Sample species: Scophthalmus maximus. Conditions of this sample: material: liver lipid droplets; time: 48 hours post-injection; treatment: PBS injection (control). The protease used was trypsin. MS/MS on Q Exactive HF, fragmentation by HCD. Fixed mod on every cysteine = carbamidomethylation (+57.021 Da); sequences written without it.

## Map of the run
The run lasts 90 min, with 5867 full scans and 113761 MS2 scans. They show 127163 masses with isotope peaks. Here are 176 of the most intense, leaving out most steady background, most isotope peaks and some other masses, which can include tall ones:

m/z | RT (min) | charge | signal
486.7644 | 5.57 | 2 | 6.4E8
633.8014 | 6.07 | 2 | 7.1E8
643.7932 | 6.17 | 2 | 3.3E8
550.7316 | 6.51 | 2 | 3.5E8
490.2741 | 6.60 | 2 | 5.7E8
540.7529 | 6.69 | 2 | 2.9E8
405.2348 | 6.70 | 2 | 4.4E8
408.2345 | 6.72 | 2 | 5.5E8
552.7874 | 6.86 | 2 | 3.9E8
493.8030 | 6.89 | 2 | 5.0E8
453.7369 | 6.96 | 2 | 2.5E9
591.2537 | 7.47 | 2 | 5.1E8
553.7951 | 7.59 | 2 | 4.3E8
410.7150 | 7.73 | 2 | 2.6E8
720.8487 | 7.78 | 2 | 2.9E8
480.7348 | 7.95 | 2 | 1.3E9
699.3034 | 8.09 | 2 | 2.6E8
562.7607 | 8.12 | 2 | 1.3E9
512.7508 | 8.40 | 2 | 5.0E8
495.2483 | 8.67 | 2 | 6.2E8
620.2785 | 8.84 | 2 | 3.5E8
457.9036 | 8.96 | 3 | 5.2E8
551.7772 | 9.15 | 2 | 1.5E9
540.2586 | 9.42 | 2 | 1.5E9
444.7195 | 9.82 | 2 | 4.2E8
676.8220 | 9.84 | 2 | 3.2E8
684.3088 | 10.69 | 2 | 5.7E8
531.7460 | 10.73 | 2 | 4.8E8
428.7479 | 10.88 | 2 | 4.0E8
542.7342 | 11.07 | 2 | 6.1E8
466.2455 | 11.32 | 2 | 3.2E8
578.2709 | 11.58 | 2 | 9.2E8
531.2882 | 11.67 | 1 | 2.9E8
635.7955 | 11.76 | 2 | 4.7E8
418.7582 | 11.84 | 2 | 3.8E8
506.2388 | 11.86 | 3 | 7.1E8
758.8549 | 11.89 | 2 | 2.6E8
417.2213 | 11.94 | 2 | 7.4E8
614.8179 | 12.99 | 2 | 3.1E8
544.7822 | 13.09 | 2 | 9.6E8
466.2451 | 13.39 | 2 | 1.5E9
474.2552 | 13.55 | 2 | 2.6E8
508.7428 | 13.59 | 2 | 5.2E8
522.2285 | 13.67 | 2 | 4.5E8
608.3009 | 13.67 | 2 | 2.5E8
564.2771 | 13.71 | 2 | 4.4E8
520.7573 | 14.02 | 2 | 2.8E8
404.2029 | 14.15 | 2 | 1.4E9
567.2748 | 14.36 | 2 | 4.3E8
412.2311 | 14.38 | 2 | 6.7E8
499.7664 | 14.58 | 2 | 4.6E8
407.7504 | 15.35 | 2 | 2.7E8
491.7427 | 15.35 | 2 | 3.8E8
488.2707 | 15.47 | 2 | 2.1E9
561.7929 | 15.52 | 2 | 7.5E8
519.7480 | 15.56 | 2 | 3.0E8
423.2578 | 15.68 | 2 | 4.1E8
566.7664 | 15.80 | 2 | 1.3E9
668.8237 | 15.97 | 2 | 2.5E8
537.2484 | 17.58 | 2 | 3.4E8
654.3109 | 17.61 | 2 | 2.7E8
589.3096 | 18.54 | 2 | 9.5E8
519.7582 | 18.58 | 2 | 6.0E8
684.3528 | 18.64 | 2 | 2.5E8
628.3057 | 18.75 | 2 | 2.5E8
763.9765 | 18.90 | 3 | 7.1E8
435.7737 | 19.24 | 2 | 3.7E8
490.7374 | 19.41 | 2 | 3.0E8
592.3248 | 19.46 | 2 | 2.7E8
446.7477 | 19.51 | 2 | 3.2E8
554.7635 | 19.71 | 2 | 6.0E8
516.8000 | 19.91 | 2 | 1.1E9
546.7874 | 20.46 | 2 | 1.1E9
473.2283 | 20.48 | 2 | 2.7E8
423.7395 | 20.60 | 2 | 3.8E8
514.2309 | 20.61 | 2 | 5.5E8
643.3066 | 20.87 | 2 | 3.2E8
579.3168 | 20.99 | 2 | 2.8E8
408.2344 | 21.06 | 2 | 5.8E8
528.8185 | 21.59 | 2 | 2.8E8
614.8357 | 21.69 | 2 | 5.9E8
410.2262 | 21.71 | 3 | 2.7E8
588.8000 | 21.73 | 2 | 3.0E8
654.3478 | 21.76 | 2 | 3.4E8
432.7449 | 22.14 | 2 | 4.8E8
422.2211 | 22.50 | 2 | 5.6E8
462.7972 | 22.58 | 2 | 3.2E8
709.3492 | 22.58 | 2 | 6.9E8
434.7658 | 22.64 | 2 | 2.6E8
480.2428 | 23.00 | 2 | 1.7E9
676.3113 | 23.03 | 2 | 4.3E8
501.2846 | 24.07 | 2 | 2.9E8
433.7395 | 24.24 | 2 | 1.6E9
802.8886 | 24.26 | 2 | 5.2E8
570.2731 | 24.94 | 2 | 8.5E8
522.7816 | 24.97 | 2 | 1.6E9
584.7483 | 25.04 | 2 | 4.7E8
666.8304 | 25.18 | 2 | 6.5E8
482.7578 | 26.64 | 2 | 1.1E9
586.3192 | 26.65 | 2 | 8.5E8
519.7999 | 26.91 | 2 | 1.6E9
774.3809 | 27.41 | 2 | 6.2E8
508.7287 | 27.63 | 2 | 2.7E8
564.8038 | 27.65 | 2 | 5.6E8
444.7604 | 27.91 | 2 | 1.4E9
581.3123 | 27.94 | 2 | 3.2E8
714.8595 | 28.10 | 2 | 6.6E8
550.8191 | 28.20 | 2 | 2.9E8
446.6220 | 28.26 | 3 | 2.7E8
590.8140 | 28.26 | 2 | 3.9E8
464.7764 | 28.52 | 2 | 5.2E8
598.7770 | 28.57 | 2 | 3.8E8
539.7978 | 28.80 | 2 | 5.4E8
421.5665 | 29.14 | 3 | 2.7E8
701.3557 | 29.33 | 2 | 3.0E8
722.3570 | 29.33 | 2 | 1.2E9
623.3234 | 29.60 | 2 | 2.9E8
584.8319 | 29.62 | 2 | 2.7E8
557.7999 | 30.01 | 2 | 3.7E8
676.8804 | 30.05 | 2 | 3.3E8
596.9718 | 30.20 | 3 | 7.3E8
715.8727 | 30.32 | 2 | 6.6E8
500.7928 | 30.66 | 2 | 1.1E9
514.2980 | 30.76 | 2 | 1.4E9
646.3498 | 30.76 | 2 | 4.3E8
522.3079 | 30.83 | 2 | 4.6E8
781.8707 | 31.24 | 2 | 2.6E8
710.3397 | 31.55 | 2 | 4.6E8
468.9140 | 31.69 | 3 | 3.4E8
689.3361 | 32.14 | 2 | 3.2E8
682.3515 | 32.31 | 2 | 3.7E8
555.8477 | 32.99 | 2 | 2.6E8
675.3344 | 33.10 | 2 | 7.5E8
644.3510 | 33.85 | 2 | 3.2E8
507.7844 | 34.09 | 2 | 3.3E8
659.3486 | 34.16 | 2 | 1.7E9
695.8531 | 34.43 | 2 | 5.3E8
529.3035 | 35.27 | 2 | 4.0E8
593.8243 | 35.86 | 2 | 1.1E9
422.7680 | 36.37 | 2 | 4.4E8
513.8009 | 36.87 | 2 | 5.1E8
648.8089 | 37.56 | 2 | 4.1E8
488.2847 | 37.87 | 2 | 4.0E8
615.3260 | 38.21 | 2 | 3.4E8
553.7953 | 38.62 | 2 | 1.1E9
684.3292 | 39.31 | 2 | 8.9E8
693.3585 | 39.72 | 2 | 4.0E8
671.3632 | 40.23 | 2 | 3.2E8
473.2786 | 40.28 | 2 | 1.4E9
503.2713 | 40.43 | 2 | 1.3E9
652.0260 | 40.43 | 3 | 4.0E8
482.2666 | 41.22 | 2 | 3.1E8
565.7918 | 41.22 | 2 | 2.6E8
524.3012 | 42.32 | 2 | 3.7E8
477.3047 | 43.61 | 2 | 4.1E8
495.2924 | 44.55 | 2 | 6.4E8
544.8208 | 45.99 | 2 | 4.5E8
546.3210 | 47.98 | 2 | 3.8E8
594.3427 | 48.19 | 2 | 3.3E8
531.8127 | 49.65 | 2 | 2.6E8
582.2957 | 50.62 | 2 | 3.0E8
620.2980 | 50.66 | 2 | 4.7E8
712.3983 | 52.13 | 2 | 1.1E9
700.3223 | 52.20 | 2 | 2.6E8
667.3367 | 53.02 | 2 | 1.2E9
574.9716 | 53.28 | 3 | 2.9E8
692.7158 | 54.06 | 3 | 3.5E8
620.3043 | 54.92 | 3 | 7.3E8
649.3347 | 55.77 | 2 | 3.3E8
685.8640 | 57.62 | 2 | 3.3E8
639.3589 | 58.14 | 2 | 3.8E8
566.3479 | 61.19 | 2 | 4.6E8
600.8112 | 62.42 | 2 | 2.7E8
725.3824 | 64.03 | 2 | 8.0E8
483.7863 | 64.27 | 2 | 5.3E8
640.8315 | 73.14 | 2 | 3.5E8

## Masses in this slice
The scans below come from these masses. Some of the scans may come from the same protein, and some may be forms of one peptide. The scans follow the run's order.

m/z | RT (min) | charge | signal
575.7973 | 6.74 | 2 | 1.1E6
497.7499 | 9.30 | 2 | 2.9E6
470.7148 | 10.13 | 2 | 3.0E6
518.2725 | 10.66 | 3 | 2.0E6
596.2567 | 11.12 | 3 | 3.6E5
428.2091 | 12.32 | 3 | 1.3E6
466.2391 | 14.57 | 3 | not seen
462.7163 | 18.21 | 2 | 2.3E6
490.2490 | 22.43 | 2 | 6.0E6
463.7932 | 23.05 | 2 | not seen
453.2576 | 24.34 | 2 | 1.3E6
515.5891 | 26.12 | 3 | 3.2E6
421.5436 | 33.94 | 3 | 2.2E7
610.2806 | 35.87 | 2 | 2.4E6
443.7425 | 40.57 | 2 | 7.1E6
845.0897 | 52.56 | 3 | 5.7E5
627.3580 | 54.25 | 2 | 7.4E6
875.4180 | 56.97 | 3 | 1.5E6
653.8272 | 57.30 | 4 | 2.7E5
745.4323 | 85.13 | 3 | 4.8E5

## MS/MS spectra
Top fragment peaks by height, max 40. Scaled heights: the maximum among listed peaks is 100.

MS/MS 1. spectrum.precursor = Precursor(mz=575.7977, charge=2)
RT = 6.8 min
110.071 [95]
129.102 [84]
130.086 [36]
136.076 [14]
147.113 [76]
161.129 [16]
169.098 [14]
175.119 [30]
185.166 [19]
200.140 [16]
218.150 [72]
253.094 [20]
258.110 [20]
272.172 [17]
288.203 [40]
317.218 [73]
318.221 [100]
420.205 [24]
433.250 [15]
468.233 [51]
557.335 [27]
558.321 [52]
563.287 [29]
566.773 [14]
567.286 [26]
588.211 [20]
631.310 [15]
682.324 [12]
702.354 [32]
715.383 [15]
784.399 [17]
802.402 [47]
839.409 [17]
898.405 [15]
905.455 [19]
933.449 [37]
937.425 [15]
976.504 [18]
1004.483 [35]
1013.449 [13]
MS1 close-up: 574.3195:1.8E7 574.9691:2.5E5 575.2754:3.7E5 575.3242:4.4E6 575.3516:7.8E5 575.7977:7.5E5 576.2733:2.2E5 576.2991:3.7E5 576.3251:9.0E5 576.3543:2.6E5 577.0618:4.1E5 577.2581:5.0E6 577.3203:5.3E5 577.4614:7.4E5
Fragment annotation: 129.102 [y1-H2O], 147.113 [y1], 218.150 [y2], 802.402 [b8], 933.449 [b9], 130.086 [y1-NH3], 1004.483 [b10], 567.286 [parent-NH3 2+], 905.455 [a9], 784.399 [b8-H2O], 200.140 [y2-H2O], 715.383 [b7]
ID: RLDASTASMAK (strong, 90%)
Source protein: Long-chain specific acyl-CoA dehydrogenase, mitochondrial (ACADL, A0A6A4TLM0)

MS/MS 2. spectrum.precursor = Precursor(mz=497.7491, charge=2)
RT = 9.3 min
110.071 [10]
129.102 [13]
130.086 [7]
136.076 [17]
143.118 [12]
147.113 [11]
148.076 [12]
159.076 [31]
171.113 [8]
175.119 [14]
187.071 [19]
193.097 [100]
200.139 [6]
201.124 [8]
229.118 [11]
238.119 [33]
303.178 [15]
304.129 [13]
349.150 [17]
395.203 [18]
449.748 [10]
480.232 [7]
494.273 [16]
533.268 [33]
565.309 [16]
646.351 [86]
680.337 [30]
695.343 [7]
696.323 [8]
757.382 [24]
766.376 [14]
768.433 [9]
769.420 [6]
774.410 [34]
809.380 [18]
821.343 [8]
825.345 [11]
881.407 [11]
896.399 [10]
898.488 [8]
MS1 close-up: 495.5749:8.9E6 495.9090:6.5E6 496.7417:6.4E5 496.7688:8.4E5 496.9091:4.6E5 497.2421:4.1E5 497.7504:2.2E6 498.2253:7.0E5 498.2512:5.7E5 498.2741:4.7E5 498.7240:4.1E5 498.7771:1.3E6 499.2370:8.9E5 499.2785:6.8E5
Fragment annotation: 766.376 [y8], 129.102 [y1-H2O], 147.113 [y1], 229.118 [b2], 881.407 [y9], 201.124 [a2], 695.343 [y7], 130.086 [y1-NH3], 200.139 [y2-H2O]
ID: LDASTASMAK (strong, 90%)
Source protein: Long-chain specific acyl-CoA dehydrogenase, mitochondrial (ACADL, A0A6A4TLM0)
Probable co-eluting peptide: DAEDAVYGR [z=2] - 175.119 [y1], 187.071 [b2], 395.203 [y3], 494.273 [y4], 565.309 [y5], 680.337 [y6], 809.380 [y7]

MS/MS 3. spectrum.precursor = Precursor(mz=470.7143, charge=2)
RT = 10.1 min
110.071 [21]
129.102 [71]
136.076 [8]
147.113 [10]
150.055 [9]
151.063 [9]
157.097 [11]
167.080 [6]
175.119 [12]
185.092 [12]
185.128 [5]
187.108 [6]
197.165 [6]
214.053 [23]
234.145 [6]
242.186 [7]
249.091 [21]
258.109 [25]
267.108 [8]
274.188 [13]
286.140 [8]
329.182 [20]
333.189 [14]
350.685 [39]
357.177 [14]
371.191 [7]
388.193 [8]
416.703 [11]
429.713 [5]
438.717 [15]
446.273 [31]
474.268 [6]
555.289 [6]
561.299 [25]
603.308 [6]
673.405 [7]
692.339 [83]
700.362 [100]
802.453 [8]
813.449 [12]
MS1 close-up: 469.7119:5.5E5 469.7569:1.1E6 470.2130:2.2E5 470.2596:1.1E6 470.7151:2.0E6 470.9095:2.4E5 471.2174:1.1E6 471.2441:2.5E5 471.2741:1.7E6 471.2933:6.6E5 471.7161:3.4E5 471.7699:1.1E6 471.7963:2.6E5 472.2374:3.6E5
Fragment annotation: 692.339 [y6], 446.273 [y4], 561.299 [y5], 249.091 [b2], 438.717 [parent-CH4SO 2+], 333.189 [y3], 185.092 [b2-CH4SO], 175.119 [y1], 286.140 [internal DIG]
ID: TM(ox)MDIGTR (very strong, 99%)
Source protein: Long-chain specific acyl-CoA dehydrogenase, mitochondrial (ACADL, A0A6A4TLM0)
Probable co-eluting peptide: KLPEELGR [z=2] - 242.186 [b2], 474.268 [y4], 603.308 [y5], 700.362 [y6], 813.449 [y7]

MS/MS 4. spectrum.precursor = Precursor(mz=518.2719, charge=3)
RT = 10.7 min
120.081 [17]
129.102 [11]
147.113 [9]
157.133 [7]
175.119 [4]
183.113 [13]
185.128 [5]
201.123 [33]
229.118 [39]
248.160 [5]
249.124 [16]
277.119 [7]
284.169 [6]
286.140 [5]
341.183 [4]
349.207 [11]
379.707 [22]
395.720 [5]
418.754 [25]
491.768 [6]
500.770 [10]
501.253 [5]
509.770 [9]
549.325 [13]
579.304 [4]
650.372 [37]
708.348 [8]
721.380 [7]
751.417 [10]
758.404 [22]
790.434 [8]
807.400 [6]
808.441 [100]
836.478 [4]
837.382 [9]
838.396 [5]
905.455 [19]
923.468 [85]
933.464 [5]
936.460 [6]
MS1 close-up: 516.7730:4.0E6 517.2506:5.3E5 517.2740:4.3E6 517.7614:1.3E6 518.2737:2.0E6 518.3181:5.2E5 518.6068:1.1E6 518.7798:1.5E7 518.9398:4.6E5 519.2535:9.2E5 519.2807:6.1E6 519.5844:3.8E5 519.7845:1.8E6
Fragment annotation: 120.081 [F immonium], 129.102 [y1-H2O], 147.113 [y1], 837.382 [b6], 708.348 [b5], 936.460 [b7], 284.169 [y2], 501.253 [y4-NH3], 579.304 [b4]
ID: RFFQEEVVPHHK (strong, 90%)
Source protein: Long-chain specific acyl-CoA dehydrogenase, mitochondrial (ACADL, A0A6A4TLM0)
Probable co-eluting peptide: LDGTTSLTTK [z=2] - 229.118 [b2], 248.160 [y2], 286.140 [b3], 349.207 [y3], 549.325 [y5], 650.372 [y6], 751.417 [y7], 808.441 [y8], 923.468 [y9]

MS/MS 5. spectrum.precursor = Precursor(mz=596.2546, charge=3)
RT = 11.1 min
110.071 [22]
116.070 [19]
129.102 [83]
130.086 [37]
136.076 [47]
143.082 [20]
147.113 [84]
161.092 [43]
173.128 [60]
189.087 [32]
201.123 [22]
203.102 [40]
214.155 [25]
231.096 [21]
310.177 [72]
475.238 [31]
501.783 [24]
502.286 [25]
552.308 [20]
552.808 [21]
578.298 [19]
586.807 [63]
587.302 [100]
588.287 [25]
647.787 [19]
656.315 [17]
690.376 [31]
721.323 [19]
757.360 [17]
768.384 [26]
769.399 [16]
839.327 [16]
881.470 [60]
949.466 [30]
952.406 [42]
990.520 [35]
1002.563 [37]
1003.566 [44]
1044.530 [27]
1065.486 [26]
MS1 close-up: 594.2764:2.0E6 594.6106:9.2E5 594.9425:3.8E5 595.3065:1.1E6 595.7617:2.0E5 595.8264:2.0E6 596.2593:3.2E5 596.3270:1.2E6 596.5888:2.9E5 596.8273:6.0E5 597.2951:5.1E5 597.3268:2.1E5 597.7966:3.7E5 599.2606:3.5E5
Fragment annotation: 136.076 [Y immonium], 203.102 [a2], 110.071 [H immonium], 231.096 [b2], 647.787 [y11 2+], 721.323 [y12 2+], 656.315 [y5], 757.360 [y6]
ID: TEDFTDSAYTSHEQR (strong, 90%)
Source protein: Alpha-catulin (SMAX5B_015514, A0A2U9D0A1)

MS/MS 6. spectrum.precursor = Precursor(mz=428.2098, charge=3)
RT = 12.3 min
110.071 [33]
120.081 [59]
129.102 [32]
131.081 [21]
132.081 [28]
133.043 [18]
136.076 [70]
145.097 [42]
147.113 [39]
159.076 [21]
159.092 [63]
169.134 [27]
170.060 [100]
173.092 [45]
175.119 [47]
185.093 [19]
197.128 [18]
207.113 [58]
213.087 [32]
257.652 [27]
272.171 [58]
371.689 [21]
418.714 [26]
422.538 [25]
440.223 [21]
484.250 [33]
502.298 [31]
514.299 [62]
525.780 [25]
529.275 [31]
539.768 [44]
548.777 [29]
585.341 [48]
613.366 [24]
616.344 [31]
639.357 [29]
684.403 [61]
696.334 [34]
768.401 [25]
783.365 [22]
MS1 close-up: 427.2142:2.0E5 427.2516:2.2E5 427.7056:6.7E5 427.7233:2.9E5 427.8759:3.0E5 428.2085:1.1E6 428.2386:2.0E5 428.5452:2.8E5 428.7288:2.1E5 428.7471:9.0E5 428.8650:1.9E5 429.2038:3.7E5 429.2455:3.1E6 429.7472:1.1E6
Fragment annotation: 159.092 [W immonium], 175.119 [y1], 539.768 [y9-H2O 2+], 110.071 [H immonium], 484.250 [y8 2+], 502.298 [y4], 639.357 [y5], 548.777 [y9 2+], 422.538 [parent-NH3 3+], 768.401 [y6], 440.223 [y7-NH3 2+]
ID: WEAQEHDIVR (very strong, 99%)
Source protein: Alpha-catulin (SMAX5B_015514, A0A2U9D0A1)

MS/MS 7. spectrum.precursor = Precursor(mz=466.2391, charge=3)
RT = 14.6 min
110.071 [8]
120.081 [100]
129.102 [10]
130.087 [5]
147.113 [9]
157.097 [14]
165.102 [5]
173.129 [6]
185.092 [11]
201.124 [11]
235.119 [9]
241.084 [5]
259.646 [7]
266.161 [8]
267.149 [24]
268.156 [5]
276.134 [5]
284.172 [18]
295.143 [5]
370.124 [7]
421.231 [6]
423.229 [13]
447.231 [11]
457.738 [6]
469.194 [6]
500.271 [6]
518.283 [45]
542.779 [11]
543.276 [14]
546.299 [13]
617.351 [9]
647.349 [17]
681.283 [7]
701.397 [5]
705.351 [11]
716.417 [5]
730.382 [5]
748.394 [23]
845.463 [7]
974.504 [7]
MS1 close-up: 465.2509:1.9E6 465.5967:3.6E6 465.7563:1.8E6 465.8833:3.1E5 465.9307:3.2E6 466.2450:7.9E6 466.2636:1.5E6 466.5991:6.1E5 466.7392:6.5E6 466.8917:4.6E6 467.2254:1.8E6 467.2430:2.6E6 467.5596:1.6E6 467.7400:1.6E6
Relative to scan 4, this peptide measures about 156.10 Da lighter. Shared peaks include that scan's y1 and y2. Moved by the same mass: scan 4's b6 to 681.283 (b5 here).
Fragment annotation: 120.081 [F immonium], 518.283 [y4], 267.149 [a2], 284.172 [y2], 543.276 [y9-NH3 2+], 542.779 [y9-H2O 2+], 129.102 [y1-H2O], 235.119 [internal PH], 147.113 [y1], 617.351 [y5], 266.161 [y2-H2O], 110.071 [H immonium], 974.504 [y8], 845.463 [y7], 681.283 [b5], 259.646 [y4 2+], 421.231 [y3], 500.271 [y4-H2O], 295.143 [b2], 276.134 [internal FQ], 716.417 [y6], 130.087 [y1-NH3]
ID: FFQEEVVPHHK (very strong, 99%)
Source protein: Long-chain specific acyl-CoA dehydrogenase, mitochondrial (ACADL, A0A6A4TLM0)

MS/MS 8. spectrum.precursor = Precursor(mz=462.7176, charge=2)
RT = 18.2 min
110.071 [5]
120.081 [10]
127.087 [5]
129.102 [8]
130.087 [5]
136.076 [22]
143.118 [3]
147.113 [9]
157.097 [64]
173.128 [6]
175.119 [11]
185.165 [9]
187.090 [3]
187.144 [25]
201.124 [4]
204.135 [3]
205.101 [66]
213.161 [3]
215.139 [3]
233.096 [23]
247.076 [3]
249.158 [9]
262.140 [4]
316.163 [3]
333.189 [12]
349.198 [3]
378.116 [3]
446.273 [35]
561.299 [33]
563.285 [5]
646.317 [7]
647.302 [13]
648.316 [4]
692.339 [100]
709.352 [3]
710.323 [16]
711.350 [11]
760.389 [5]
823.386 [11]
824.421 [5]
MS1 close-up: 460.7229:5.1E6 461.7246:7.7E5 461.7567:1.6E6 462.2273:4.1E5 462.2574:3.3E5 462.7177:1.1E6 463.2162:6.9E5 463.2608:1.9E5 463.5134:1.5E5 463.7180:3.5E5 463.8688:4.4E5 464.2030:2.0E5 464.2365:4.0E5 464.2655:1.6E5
Compared with scan 3, this peptide measures about 15.99 Da lighter. The peaks in common include that scan's y1, y3, y4, y5 and y6. Moved by the same mass: scan 3's b2 to 233.096.
Fragment annotation: 692.339 [y6], 205.101 [a2], 446.273 [y4], 561.299 [y5], 233.096 [b2], 333.189 [y3], 823.386 [y7], 175.119 [y1], 247.076 [internal MD], 316.163 [y3-NH3], 378.116 [internal MMD]
ID: TMMDIGTR (very strong, 99%)
Source protein: Long-chain specific acyl-CoA dehydrogenase, mitochondrial (ACADL, A0A6A4TLM0)

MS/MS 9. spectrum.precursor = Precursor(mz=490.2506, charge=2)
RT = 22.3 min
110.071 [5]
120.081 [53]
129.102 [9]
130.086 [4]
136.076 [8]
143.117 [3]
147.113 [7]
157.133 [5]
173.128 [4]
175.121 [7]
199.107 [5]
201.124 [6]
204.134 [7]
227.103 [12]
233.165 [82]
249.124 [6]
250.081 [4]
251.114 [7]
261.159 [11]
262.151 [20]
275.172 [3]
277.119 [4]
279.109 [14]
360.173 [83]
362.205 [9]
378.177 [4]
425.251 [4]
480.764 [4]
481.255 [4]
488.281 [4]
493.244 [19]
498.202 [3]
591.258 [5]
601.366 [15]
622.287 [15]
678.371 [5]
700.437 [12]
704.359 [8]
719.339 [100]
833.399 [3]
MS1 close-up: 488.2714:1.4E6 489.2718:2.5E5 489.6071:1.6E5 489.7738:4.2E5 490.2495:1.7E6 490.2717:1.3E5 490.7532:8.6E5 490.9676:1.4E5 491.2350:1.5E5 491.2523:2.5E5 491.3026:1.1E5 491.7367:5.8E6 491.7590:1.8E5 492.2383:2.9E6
Fragment annotation: 719.339 [y7], 360.173 [y7 2+], 233.165 [a2], 120.081 [F immonium], 493.244 [y5], 622.287 [y6], 227.103 [internal PE], 261.159 [b2], 362.205 [y4], 129.102 [y1-H2O], 204.134 [y2], 147.113 [y1], 199.107 [internal PE-CO], 130.086 [y1-NH3], 275.172 [y3]
ID: FIPEMSAGK (very strong, 99%)
Source protein: Long-chain specific acyl-CoA dehydrogenase, mitochondrial (ACADL, A0A6A4TLM0)

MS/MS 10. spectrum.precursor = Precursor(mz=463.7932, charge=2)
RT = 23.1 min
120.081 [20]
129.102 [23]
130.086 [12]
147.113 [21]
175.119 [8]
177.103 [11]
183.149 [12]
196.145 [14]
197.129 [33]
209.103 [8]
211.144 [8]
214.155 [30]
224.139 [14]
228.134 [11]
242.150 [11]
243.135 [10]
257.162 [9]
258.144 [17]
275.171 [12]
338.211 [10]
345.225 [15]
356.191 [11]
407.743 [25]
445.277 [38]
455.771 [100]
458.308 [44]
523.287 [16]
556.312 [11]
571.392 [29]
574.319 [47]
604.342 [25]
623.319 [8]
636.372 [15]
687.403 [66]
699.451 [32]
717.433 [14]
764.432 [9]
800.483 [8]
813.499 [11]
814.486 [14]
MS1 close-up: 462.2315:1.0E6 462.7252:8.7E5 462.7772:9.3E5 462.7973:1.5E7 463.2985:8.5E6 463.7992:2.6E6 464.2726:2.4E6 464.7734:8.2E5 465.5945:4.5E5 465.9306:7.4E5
Fragment annotation: 458.308 [y4], 699.451 [y6], 571.392 [y5], 345.225 [y3], 228.134 [b2], 813.499 [y7], 356.191 [b3], 175.119 [y1]
ID: LNQILVAR (very strong, 99%)
Source protein: Calpain-1 catalytic subunit (CAPN11, A0A8D3AAW0)
Probable co-eluting peptide: QLLEGLQK [z=2] - 147.113 [y1], 242.150 [b2], 275.171 [y2], 445.277 [y4], 574.319 [y5], 687.403 [y6], 800.483 [y7]

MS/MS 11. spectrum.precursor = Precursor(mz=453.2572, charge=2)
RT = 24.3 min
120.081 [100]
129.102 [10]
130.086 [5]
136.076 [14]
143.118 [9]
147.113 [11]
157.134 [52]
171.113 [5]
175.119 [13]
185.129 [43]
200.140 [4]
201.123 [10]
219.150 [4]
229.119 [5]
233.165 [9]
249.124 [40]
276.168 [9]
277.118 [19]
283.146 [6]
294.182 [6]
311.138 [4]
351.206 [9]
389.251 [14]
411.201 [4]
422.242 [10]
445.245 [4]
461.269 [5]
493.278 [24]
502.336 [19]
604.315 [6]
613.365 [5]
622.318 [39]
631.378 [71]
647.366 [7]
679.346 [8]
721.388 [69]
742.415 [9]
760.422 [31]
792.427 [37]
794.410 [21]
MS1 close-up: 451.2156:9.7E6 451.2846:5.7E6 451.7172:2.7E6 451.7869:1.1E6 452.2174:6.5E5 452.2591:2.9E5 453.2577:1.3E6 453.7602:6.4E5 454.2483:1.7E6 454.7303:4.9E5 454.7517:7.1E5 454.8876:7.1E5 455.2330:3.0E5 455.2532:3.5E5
Fragment annotation: 120.081 [F immonium], 721.388 [y7], 157.134 [a2], 185.129 [b2], 622.318 [y6], 792.427 [y8], 493.278 [y5], 147.113 [y1], 129.102 [y1-H2O], 201.123 [internal VE-CO], 422.242 [y4], 143.118 [internal AV-CO], 351.206 [y3], 604.315 [y6-H2O], 294.182 [y2], 171.113 [internal AV], 130.086 [y1-NH3], 229.119 [internal VE]
ID: LAVEAAGFK (very strong, 99%)
Source protein: Calpain-1 catalytic subunit (CAPN11, A0A8D3AAW0)

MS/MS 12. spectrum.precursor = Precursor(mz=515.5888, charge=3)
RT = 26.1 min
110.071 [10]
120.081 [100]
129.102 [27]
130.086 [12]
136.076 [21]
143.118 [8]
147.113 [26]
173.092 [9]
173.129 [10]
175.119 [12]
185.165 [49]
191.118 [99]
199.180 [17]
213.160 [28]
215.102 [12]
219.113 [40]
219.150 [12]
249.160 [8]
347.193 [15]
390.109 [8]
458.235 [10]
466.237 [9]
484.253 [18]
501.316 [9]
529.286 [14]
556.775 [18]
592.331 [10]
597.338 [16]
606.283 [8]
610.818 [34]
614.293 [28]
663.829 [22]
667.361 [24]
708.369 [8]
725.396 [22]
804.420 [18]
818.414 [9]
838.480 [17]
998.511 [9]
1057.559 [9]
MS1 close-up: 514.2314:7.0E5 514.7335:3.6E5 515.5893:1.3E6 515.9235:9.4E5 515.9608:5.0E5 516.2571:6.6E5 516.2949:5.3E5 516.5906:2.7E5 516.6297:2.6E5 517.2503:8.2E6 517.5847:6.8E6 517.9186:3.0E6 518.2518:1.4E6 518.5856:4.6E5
Fragment annotation: 120.081 [F immonium], 191.118 [a2], 219.113 [b2], 614.293 [y10 2+], 129.102 [y1-H2O], 147.113 [y1], 663.829 [y11 2+], 725.396 [y6], 556.775 [y9 2+], 484.253 [y4], 838.480 [y7], 597.338 [y5], 347.193 [y3], 130.086 [y1-NH3], 215.102 [internal VD], 110.071 [H immonium], 998.511 [y8], 466.237 [y4-H2O], 390.109 [internal DNC], 708.369 [y6-NH3]
ID: AFVDNCLQLHAEK (very strong, 99%)
Source protein: Long-chain specific acyl-CoA dehydrogenase, mitochondrial (ACADL, A0A6A4TLM0)

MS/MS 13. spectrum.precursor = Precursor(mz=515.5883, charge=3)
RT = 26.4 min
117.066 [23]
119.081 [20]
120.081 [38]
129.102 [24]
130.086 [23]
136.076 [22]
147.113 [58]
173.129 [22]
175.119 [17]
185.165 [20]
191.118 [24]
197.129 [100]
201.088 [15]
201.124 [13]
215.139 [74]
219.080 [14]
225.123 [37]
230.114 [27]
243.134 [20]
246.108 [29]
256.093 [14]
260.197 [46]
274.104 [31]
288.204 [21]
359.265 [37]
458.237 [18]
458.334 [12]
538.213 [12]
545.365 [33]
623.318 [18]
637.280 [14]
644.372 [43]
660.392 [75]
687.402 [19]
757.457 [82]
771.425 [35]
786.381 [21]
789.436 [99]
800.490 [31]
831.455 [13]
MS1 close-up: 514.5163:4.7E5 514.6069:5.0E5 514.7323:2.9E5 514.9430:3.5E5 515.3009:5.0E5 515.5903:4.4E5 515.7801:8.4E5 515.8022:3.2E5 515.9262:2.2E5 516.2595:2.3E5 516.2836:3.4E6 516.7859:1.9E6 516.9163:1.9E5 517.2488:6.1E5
Fragment annotation: 147.113 [y1], 120.081 [F immonium], 191.118 [a2], 129.102 [y1-H2O], 130.086 [y1-NH3]
ID: AFVDNCLQLHAEK (weak, 60%)
Source protein: Long-chain specific acyl-CoA dehydrogenase, mitochondrial (ACADL, A0A6A4TLM0), if the peptide is right

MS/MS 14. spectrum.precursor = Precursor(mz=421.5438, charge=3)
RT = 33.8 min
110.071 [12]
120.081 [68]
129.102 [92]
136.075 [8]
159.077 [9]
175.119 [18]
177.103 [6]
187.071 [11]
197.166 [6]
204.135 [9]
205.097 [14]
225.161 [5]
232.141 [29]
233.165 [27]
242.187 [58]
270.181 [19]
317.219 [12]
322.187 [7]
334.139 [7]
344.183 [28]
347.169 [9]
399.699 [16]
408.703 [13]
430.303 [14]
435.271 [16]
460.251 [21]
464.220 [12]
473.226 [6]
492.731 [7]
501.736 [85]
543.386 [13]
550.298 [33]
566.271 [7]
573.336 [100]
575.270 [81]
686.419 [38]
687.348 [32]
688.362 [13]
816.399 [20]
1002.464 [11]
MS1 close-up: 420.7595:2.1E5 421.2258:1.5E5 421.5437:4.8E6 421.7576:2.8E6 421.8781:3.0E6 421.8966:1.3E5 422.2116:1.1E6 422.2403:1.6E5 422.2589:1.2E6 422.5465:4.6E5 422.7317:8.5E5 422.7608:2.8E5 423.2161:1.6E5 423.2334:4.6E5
Fragment annotation: 501.736 [y8 2+], 575.270 [y9 2+], 120.081 [F immonium], 550.298 [y4], 344.183 [y5 2+], 233.165 [a2], 816.399 [y6], 175.119 [y1], 399.699 [y6-H2O 2+], 435.271 [y3], 205.097 [internal FG], 408.703 [y6 2+], 110.071 [H immonium], 464.220 [y7-H2O 2+], 187.071 [internal GE], 1002.464 [y8], 159.077 [internal GE-CO], 492.731 [y8-H2O 2+], 334.139 [internal FGE], 322.187 [y2], 473.226 [y7 2+], 177.103 [internal FG-CO]
ID: IFGEEHDLFR (very strong, 99%)
Source protein: Long-chain specific acyl-CoA dehydrogenase, mitochondrial (ACADL, A0A6A4TLM0)

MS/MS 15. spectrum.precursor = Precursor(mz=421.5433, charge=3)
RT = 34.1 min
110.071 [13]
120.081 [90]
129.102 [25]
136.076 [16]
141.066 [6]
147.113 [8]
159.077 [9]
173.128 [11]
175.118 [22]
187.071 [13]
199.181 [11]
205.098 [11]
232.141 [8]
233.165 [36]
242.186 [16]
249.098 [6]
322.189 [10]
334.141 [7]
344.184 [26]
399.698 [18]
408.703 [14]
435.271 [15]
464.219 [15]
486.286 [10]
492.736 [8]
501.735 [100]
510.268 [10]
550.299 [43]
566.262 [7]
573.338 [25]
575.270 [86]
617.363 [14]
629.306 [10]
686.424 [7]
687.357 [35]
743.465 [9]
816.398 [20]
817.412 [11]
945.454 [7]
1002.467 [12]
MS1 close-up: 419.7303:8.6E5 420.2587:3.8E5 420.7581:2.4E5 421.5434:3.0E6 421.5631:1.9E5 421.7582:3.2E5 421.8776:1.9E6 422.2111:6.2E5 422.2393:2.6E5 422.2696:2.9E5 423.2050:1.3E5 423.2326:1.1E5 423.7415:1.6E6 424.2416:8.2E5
The same precursor as scan 14 and at about the same time. The peaks in common include that scan's y3, y4, y5 2+, y6, y6 2+, y8, y8 2+ and y9 2+.
Fragment annotation: 501.735 [y8 2+], 120.081 [F immonium], 575.270 [y9 2+], 550.299 [y4], 233.165 [a2], 687.357 [y5], 344.184 [y5 2+], 175.118 [y1], 816.398 [y6], 399.698 [y6-H2O 2+], 464.219 [y7-H2O 2+], 435.271 [y3], 408.703 [y6 2+], 110.071 [H immonium], 187.071 [internal GE], 1002.467 [y8], 205.098 [internal FG], 322.189 [y2], 159.077 [internal GE-CO], 492.736 [y8-H2O 2+], 334.141 [internal FGE], 566.262 [y9-H2O 2+], 945.454 [y7]
ID: IFGEEHDLFR (very strong, 99%)
Source protein: Long-chain specific acyl-CoA dehydrogenase, mitochondrial (ACADL, A0A6A4TLM0)

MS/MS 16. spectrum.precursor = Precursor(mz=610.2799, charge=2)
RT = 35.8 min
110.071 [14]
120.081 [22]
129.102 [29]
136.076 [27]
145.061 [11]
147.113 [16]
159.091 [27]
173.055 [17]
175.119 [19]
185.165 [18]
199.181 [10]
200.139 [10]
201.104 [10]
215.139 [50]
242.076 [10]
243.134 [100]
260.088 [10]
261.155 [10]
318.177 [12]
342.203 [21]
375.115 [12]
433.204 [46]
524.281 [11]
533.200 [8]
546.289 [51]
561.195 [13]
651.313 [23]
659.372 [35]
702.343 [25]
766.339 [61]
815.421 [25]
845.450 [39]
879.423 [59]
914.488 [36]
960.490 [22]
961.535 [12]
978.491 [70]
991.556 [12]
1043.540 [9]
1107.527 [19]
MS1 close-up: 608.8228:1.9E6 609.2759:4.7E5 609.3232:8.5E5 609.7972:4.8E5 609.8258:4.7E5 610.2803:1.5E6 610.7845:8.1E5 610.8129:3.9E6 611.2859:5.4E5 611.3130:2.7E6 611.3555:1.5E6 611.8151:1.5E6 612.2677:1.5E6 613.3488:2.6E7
Fragment annotation: 546.289 [y5], 433.204 [y4], 845.450 [y7], 659.372 [y6], 129.102 [y1-H2O], 159.091 [W immonium], 342.203 [internal ILN(deam)], 173.055 [b2], 147.113 [y1], 561.195 [b5], 375.115 [b4], 318.177 [y3], 145.061 [a2], 261.155 [y2], 260.088 [b3], 242.076 [b3-H2O], 533.200 [a5]
ID: DGSDWILN(deam)GNK (very strong, 99%)
Source protein: Long-chain specific acyl-CoA dehydrogenase, mitochondrial (ACADL, A0A6A4TLM0)

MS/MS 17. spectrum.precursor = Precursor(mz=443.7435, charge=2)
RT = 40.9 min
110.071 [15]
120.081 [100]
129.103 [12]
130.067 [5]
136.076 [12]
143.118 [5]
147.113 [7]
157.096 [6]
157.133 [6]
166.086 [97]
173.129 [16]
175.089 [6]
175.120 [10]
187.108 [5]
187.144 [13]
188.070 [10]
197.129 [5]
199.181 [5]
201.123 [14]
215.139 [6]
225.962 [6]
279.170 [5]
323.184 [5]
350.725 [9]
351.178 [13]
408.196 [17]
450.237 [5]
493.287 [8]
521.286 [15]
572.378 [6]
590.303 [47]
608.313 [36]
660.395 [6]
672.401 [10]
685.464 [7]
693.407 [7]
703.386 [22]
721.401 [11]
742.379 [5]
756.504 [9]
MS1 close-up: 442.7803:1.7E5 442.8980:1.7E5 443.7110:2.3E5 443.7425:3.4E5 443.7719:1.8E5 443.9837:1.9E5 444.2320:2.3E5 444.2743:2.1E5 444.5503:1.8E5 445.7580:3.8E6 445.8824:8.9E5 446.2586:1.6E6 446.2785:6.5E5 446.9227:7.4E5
Fragment annotation: 120.081 [F immonium], 166.086 [y1], 590.303 [b7-H2O], 608.313 [b7], 703.386 [b8-H2O], 408.196 [b5], 173.129 [internal IS-CO], 521.286 [b6], 110.071 [H immonium], 201.123 [internal IS], 351.178 [b4], 721.401 [b8], 493.287 [a6], 693.407 [a8], 323.184 [a4], 279.170 [y2]
ID: AAAHGISLF (very strong, 99%)
Source protein: Long-chain specific acyl-CoA dehydrogenase, mitochondrial (ACADL, A0A6A4TLM0)

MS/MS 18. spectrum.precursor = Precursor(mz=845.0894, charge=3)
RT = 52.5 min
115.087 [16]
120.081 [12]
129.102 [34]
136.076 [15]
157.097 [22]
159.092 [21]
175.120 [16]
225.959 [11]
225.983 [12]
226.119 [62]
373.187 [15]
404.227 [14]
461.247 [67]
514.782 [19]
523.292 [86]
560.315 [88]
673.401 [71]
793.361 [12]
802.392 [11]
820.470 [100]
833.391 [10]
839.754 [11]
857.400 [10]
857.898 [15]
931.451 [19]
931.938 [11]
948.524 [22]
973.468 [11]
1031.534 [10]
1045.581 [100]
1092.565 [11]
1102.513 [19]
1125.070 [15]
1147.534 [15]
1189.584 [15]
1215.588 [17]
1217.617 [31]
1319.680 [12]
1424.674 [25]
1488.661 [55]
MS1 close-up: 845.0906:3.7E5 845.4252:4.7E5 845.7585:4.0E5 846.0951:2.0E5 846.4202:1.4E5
Fragment annotation: 1045.581 [y10], 820.470 [y8], 560.315 [y6], 523.292 [y10 2+], 673.401 [y7], 461.247 [y5], 226.119 [internal PQ], 1488.661 [b13], 129.102 [a2], 1217.617 [y12], 1424.674 [b13-CH4SO], 948.524 [y9], 157.097 [b2], 159.092 [W immonium], 514.782 [y10-NH3 2+], 1102.513 [b9], 1215.588 [b10], 175.120 [y1], 857.898 [b15 2+ isotope], 373.187 [internal PQF], 404.227 [y4], 120.081 [F immonium], 793.361 [b14 2+], 973.468 [b8], 1031.534 [y19 2+], 857.400 [b15 2+]
ID: GVEWM(ox)RPTELTGDPQFIVGGATR (very strong, 99%)
Source protein: Calpain-1 catalytic subunit (CAPN11, A0A8D3AAW0)

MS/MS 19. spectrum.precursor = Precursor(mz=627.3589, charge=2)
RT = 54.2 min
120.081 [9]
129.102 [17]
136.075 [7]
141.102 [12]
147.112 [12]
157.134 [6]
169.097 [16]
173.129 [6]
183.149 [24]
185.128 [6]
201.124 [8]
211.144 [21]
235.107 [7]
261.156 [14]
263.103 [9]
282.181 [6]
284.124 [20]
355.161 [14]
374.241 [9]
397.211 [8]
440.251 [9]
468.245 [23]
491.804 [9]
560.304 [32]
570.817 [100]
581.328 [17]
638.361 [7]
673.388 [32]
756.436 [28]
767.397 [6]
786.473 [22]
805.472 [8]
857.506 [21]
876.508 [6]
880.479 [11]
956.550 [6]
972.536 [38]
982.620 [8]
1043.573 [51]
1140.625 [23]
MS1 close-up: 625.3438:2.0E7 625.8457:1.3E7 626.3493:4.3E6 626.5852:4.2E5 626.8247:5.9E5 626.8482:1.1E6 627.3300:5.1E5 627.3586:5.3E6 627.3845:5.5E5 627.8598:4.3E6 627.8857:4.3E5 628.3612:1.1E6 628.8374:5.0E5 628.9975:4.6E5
Fragment annotation: 570.817 [y11 2+], 1043.573 [y10], 972.536 [y9], 673.388 [y6], 560.304 [y5], 183.149 [a2], 1140.625 [y11], 468.245 [b5], 786.473 [y7], 857.506 [y8], 211.144 [b2], 284.124 [internal PAD], 581.328 [b6], 129.102 [y1-H2O], 169.097 [internal PA], 261.156 [y2], 355.161 [internal PADA], 141.102 [internal PA-CO], 147.112 [y1], 880.479 [b9], 374.241 [y3], 440.251 [a5], 397.211 [b4], 185.128 [internal AL], 157.134 [internal AL-CO], 282.181 [b3]
ID: LPADALLGELNK (very strong, 99%)
Source protein: Long-chain specific acyl-CoA dehydrogenase, mitochondrial (ACADL, A0A6A4TLM0)

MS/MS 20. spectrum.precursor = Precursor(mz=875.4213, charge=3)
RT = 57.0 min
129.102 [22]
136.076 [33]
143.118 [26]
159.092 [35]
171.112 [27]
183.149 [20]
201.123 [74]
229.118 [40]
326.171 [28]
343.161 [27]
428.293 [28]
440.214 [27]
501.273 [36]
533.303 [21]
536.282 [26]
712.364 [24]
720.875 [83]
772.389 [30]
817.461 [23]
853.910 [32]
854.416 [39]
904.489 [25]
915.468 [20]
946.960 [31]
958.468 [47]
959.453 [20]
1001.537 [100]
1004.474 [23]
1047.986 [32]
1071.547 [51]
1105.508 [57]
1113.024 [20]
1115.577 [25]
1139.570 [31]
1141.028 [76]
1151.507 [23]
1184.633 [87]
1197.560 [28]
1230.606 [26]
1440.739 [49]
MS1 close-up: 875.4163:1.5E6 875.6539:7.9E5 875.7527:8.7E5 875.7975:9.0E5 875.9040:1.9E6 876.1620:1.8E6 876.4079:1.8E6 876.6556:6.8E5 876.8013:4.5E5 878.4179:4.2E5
Fragment annotation: 201.123 [y2-NH3], 159.092 [W immonium], 136.076 [Y immonium], 428.293 [y4], 171.112 [b2], 143.118 [a2], 129.102 [y1-H2O], 1113.024 [y18 2+]
ID: VATQCLQLHGGWGYM(ox)WEYPIAK (weak, 60%)
Source protein: Long-chain specific acyl-CoA dehydrogenase, mitochondrial (ACADL, A0A6A4TLM0), if the peptide is right
Probable co-eluting peptide: MGLANKDEVLLPLDNPSGNITGTVR [z=3] - 533.303 [y5], 904.489 [y9], 958.468 [b9], 1001.537 [y10], 1071.547 [b10], 1115.577 [y11], 1184.633 [b11], 1230.606 [y12], 1440.739 [y14]

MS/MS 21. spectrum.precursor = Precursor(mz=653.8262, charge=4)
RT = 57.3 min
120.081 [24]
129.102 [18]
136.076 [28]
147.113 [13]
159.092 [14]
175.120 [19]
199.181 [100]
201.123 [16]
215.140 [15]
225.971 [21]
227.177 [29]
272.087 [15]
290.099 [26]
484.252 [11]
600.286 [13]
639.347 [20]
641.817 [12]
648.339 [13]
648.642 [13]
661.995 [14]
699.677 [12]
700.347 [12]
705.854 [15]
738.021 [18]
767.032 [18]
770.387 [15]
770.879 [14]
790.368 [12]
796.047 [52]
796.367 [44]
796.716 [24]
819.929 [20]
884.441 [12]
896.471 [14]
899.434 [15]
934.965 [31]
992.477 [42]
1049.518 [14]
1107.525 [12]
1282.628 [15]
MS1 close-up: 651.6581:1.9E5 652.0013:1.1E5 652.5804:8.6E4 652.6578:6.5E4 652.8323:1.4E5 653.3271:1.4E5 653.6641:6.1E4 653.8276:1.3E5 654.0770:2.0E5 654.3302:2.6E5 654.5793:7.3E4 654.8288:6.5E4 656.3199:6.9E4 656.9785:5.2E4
Relative to scan 6, this peptide measures about 1329.67 Da heavier. Shared peaks include scan 6's y1, y5 and y8 2+.
Fragment annotation: 199.181 [a2], 796.047 [y20 3+], 992.477 [y16 2+], 934.965 [y15 2+], 227.177 [b2], 290.099 [internal SSD], 639.347 [y5], 819.929 [y13 2+], 175.120 [y1], 738.021 [y18 3+], 767.032 [y19 3+], 201.123 [internal LS], 705.854 [y11 2+], 272.087 [internal SSD-H2O], 1282.628 [y10], 770.387 [y12 2+], 896.471 [y7], 661.995 [y16 3+], 159.092 [W immonium], 641.817 [y10 2+], 699.677 [y17 3+], 884.441 [y14 2+], 484.252 [y8 2+]
ID: LLSSDLDTEVEKWEAQEHDIVR (very strong, 99%)
Source protein: Alpha-catulin (SMAX5B_015514, A0A2U9D0A1)

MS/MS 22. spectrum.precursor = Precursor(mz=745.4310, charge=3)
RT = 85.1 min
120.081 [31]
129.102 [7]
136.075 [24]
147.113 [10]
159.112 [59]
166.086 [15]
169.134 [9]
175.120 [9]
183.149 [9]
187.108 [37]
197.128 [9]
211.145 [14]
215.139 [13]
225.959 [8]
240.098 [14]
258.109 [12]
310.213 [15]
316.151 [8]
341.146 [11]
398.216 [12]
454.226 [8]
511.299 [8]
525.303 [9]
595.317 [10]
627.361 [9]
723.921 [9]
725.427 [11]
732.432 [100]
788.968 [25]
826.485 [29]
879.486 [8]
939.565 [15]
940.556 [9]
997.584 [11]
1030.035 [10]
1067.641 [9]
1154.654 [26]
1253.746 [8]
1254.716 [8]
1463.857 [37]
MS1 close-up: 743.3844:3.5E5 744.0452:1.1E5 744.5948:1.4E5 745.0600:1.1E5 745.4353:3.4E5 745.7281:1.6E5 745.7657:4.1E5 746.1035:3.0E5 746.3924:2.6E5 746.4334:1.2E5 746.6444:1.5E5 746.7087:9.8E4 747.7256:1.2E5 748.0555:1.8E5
Fragment annotation: 732.432 [y13 2+], 159.112 [a2], 1463.857 [y13], 187.108 [b2], 826.485 [y7], 1154.654 [y10], 788.968 [y14 2+], 310.213 [internal PLV], 939.565 [y8], 240.098 [internal EQ-H2O], 211.145 [internal IP], 215.139 [internal TL], 258.109 [internal EQ], 398.216 [y3], 725.427 [y6], 147.113 [y1], 183.149 [internal IP-CO], 197.128 [internal TL-H2O], 525.303 [y9-H2O 2+], 723.921 [y13-NH3 2+], 627.361 [y11 2+], 316.151 [b3], 511.299 [y4], 129.102 [y1-H2O]
ID: SVEQTLIPLVSQITTLINHK (very strong, 99%)
Source protein: Alpha-catulin (SMAX5B_015514, A0A2U9D0A1)

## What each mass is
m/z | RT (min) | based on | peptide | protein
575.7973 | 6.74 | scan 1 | RLDASTASMAK | ACADL
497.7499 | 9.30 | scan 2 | LDASTASMAK | ACADL
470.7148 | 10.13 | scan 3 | TM(ox)MDIGTR | ACADL
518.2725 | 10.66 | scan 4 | RFFQEEVVPHHK | ACADL
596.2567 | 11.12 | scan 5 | TEDFTDSAYTSHEQR | Alpha-catulin (A0A2U9D0A1)
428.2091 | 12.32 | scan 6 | WEAQEHDIVR | Alpha-catulin (A0A2U9D0A1)
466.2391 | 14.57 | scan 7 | FFQEEVVPHHK | ACADL
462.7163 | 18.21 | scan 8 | TMMDIGTR | ACADL
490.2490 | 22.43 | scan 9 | FIPEMSAGK | ACADL
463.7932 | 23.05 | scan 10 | LNQILVAR | CAPN11
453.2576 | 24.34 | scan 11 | LAVEAAGFK | CAPN11
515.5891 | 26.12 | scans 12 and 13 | AFVDNCLQLHAEK | ACADL
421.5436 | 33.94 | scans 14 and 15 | IFGEEHDLFR | ACADL
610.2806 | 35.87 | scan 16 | DGSDWILN(deam)GNK | ACADL
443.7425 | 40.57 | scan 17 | AAAHGISLF | ACADL
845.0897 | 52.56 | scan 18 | GVEWM(ox)RPTELTGDPQFIVGGATR | CAPN11
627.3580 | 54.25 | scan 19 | LPADALLGELNK | ACADL
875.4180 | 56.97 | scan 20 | VATQCLQLHGGWGYM(ox)WEYPIAK (uncertain) | ACADL, if the peptide is right
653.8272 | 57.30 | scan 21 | LLSSDLDTEVEKWEAQEHDIVR | Alpha-catulin (A0A2U9D0A1)
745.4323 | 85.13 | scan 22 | SVEQTLIPLVSQITTLINHK | Alpha-catulin (A0A2U9D0A1)

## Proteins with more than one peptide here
- Scans 1, 2, 3, 4, 7, 8, 9, 12, 14, 15, 16, 17 and 19: 11 peptides of Long-chain specific acyl-CoA dehydrogenase, mitochondrial (ACADL, A0A6A4TLM0). These scans cover residues 89-96, 98-107, 112-123, 203-211, 237-247, 271-279, 314-325 and 392-415 of its 476 residues. Scans 13 and 20 may belong here too.
- Scans 5, 6, 21 and 22: 4 peptides of Alpha-catulin (SMAX5B_015514, A0A2U9D0A1). These scans cover residues 21-40, 314-328 and 559-580 of its 756 residues.
- Scans 10, 11 and 18: 3 peptides of Calpain-1 catalytic subunit (CAPN11, A0A8D3AAW0). These scans cover residues 96-118, 654-662 and 667-674 of its 725 residues.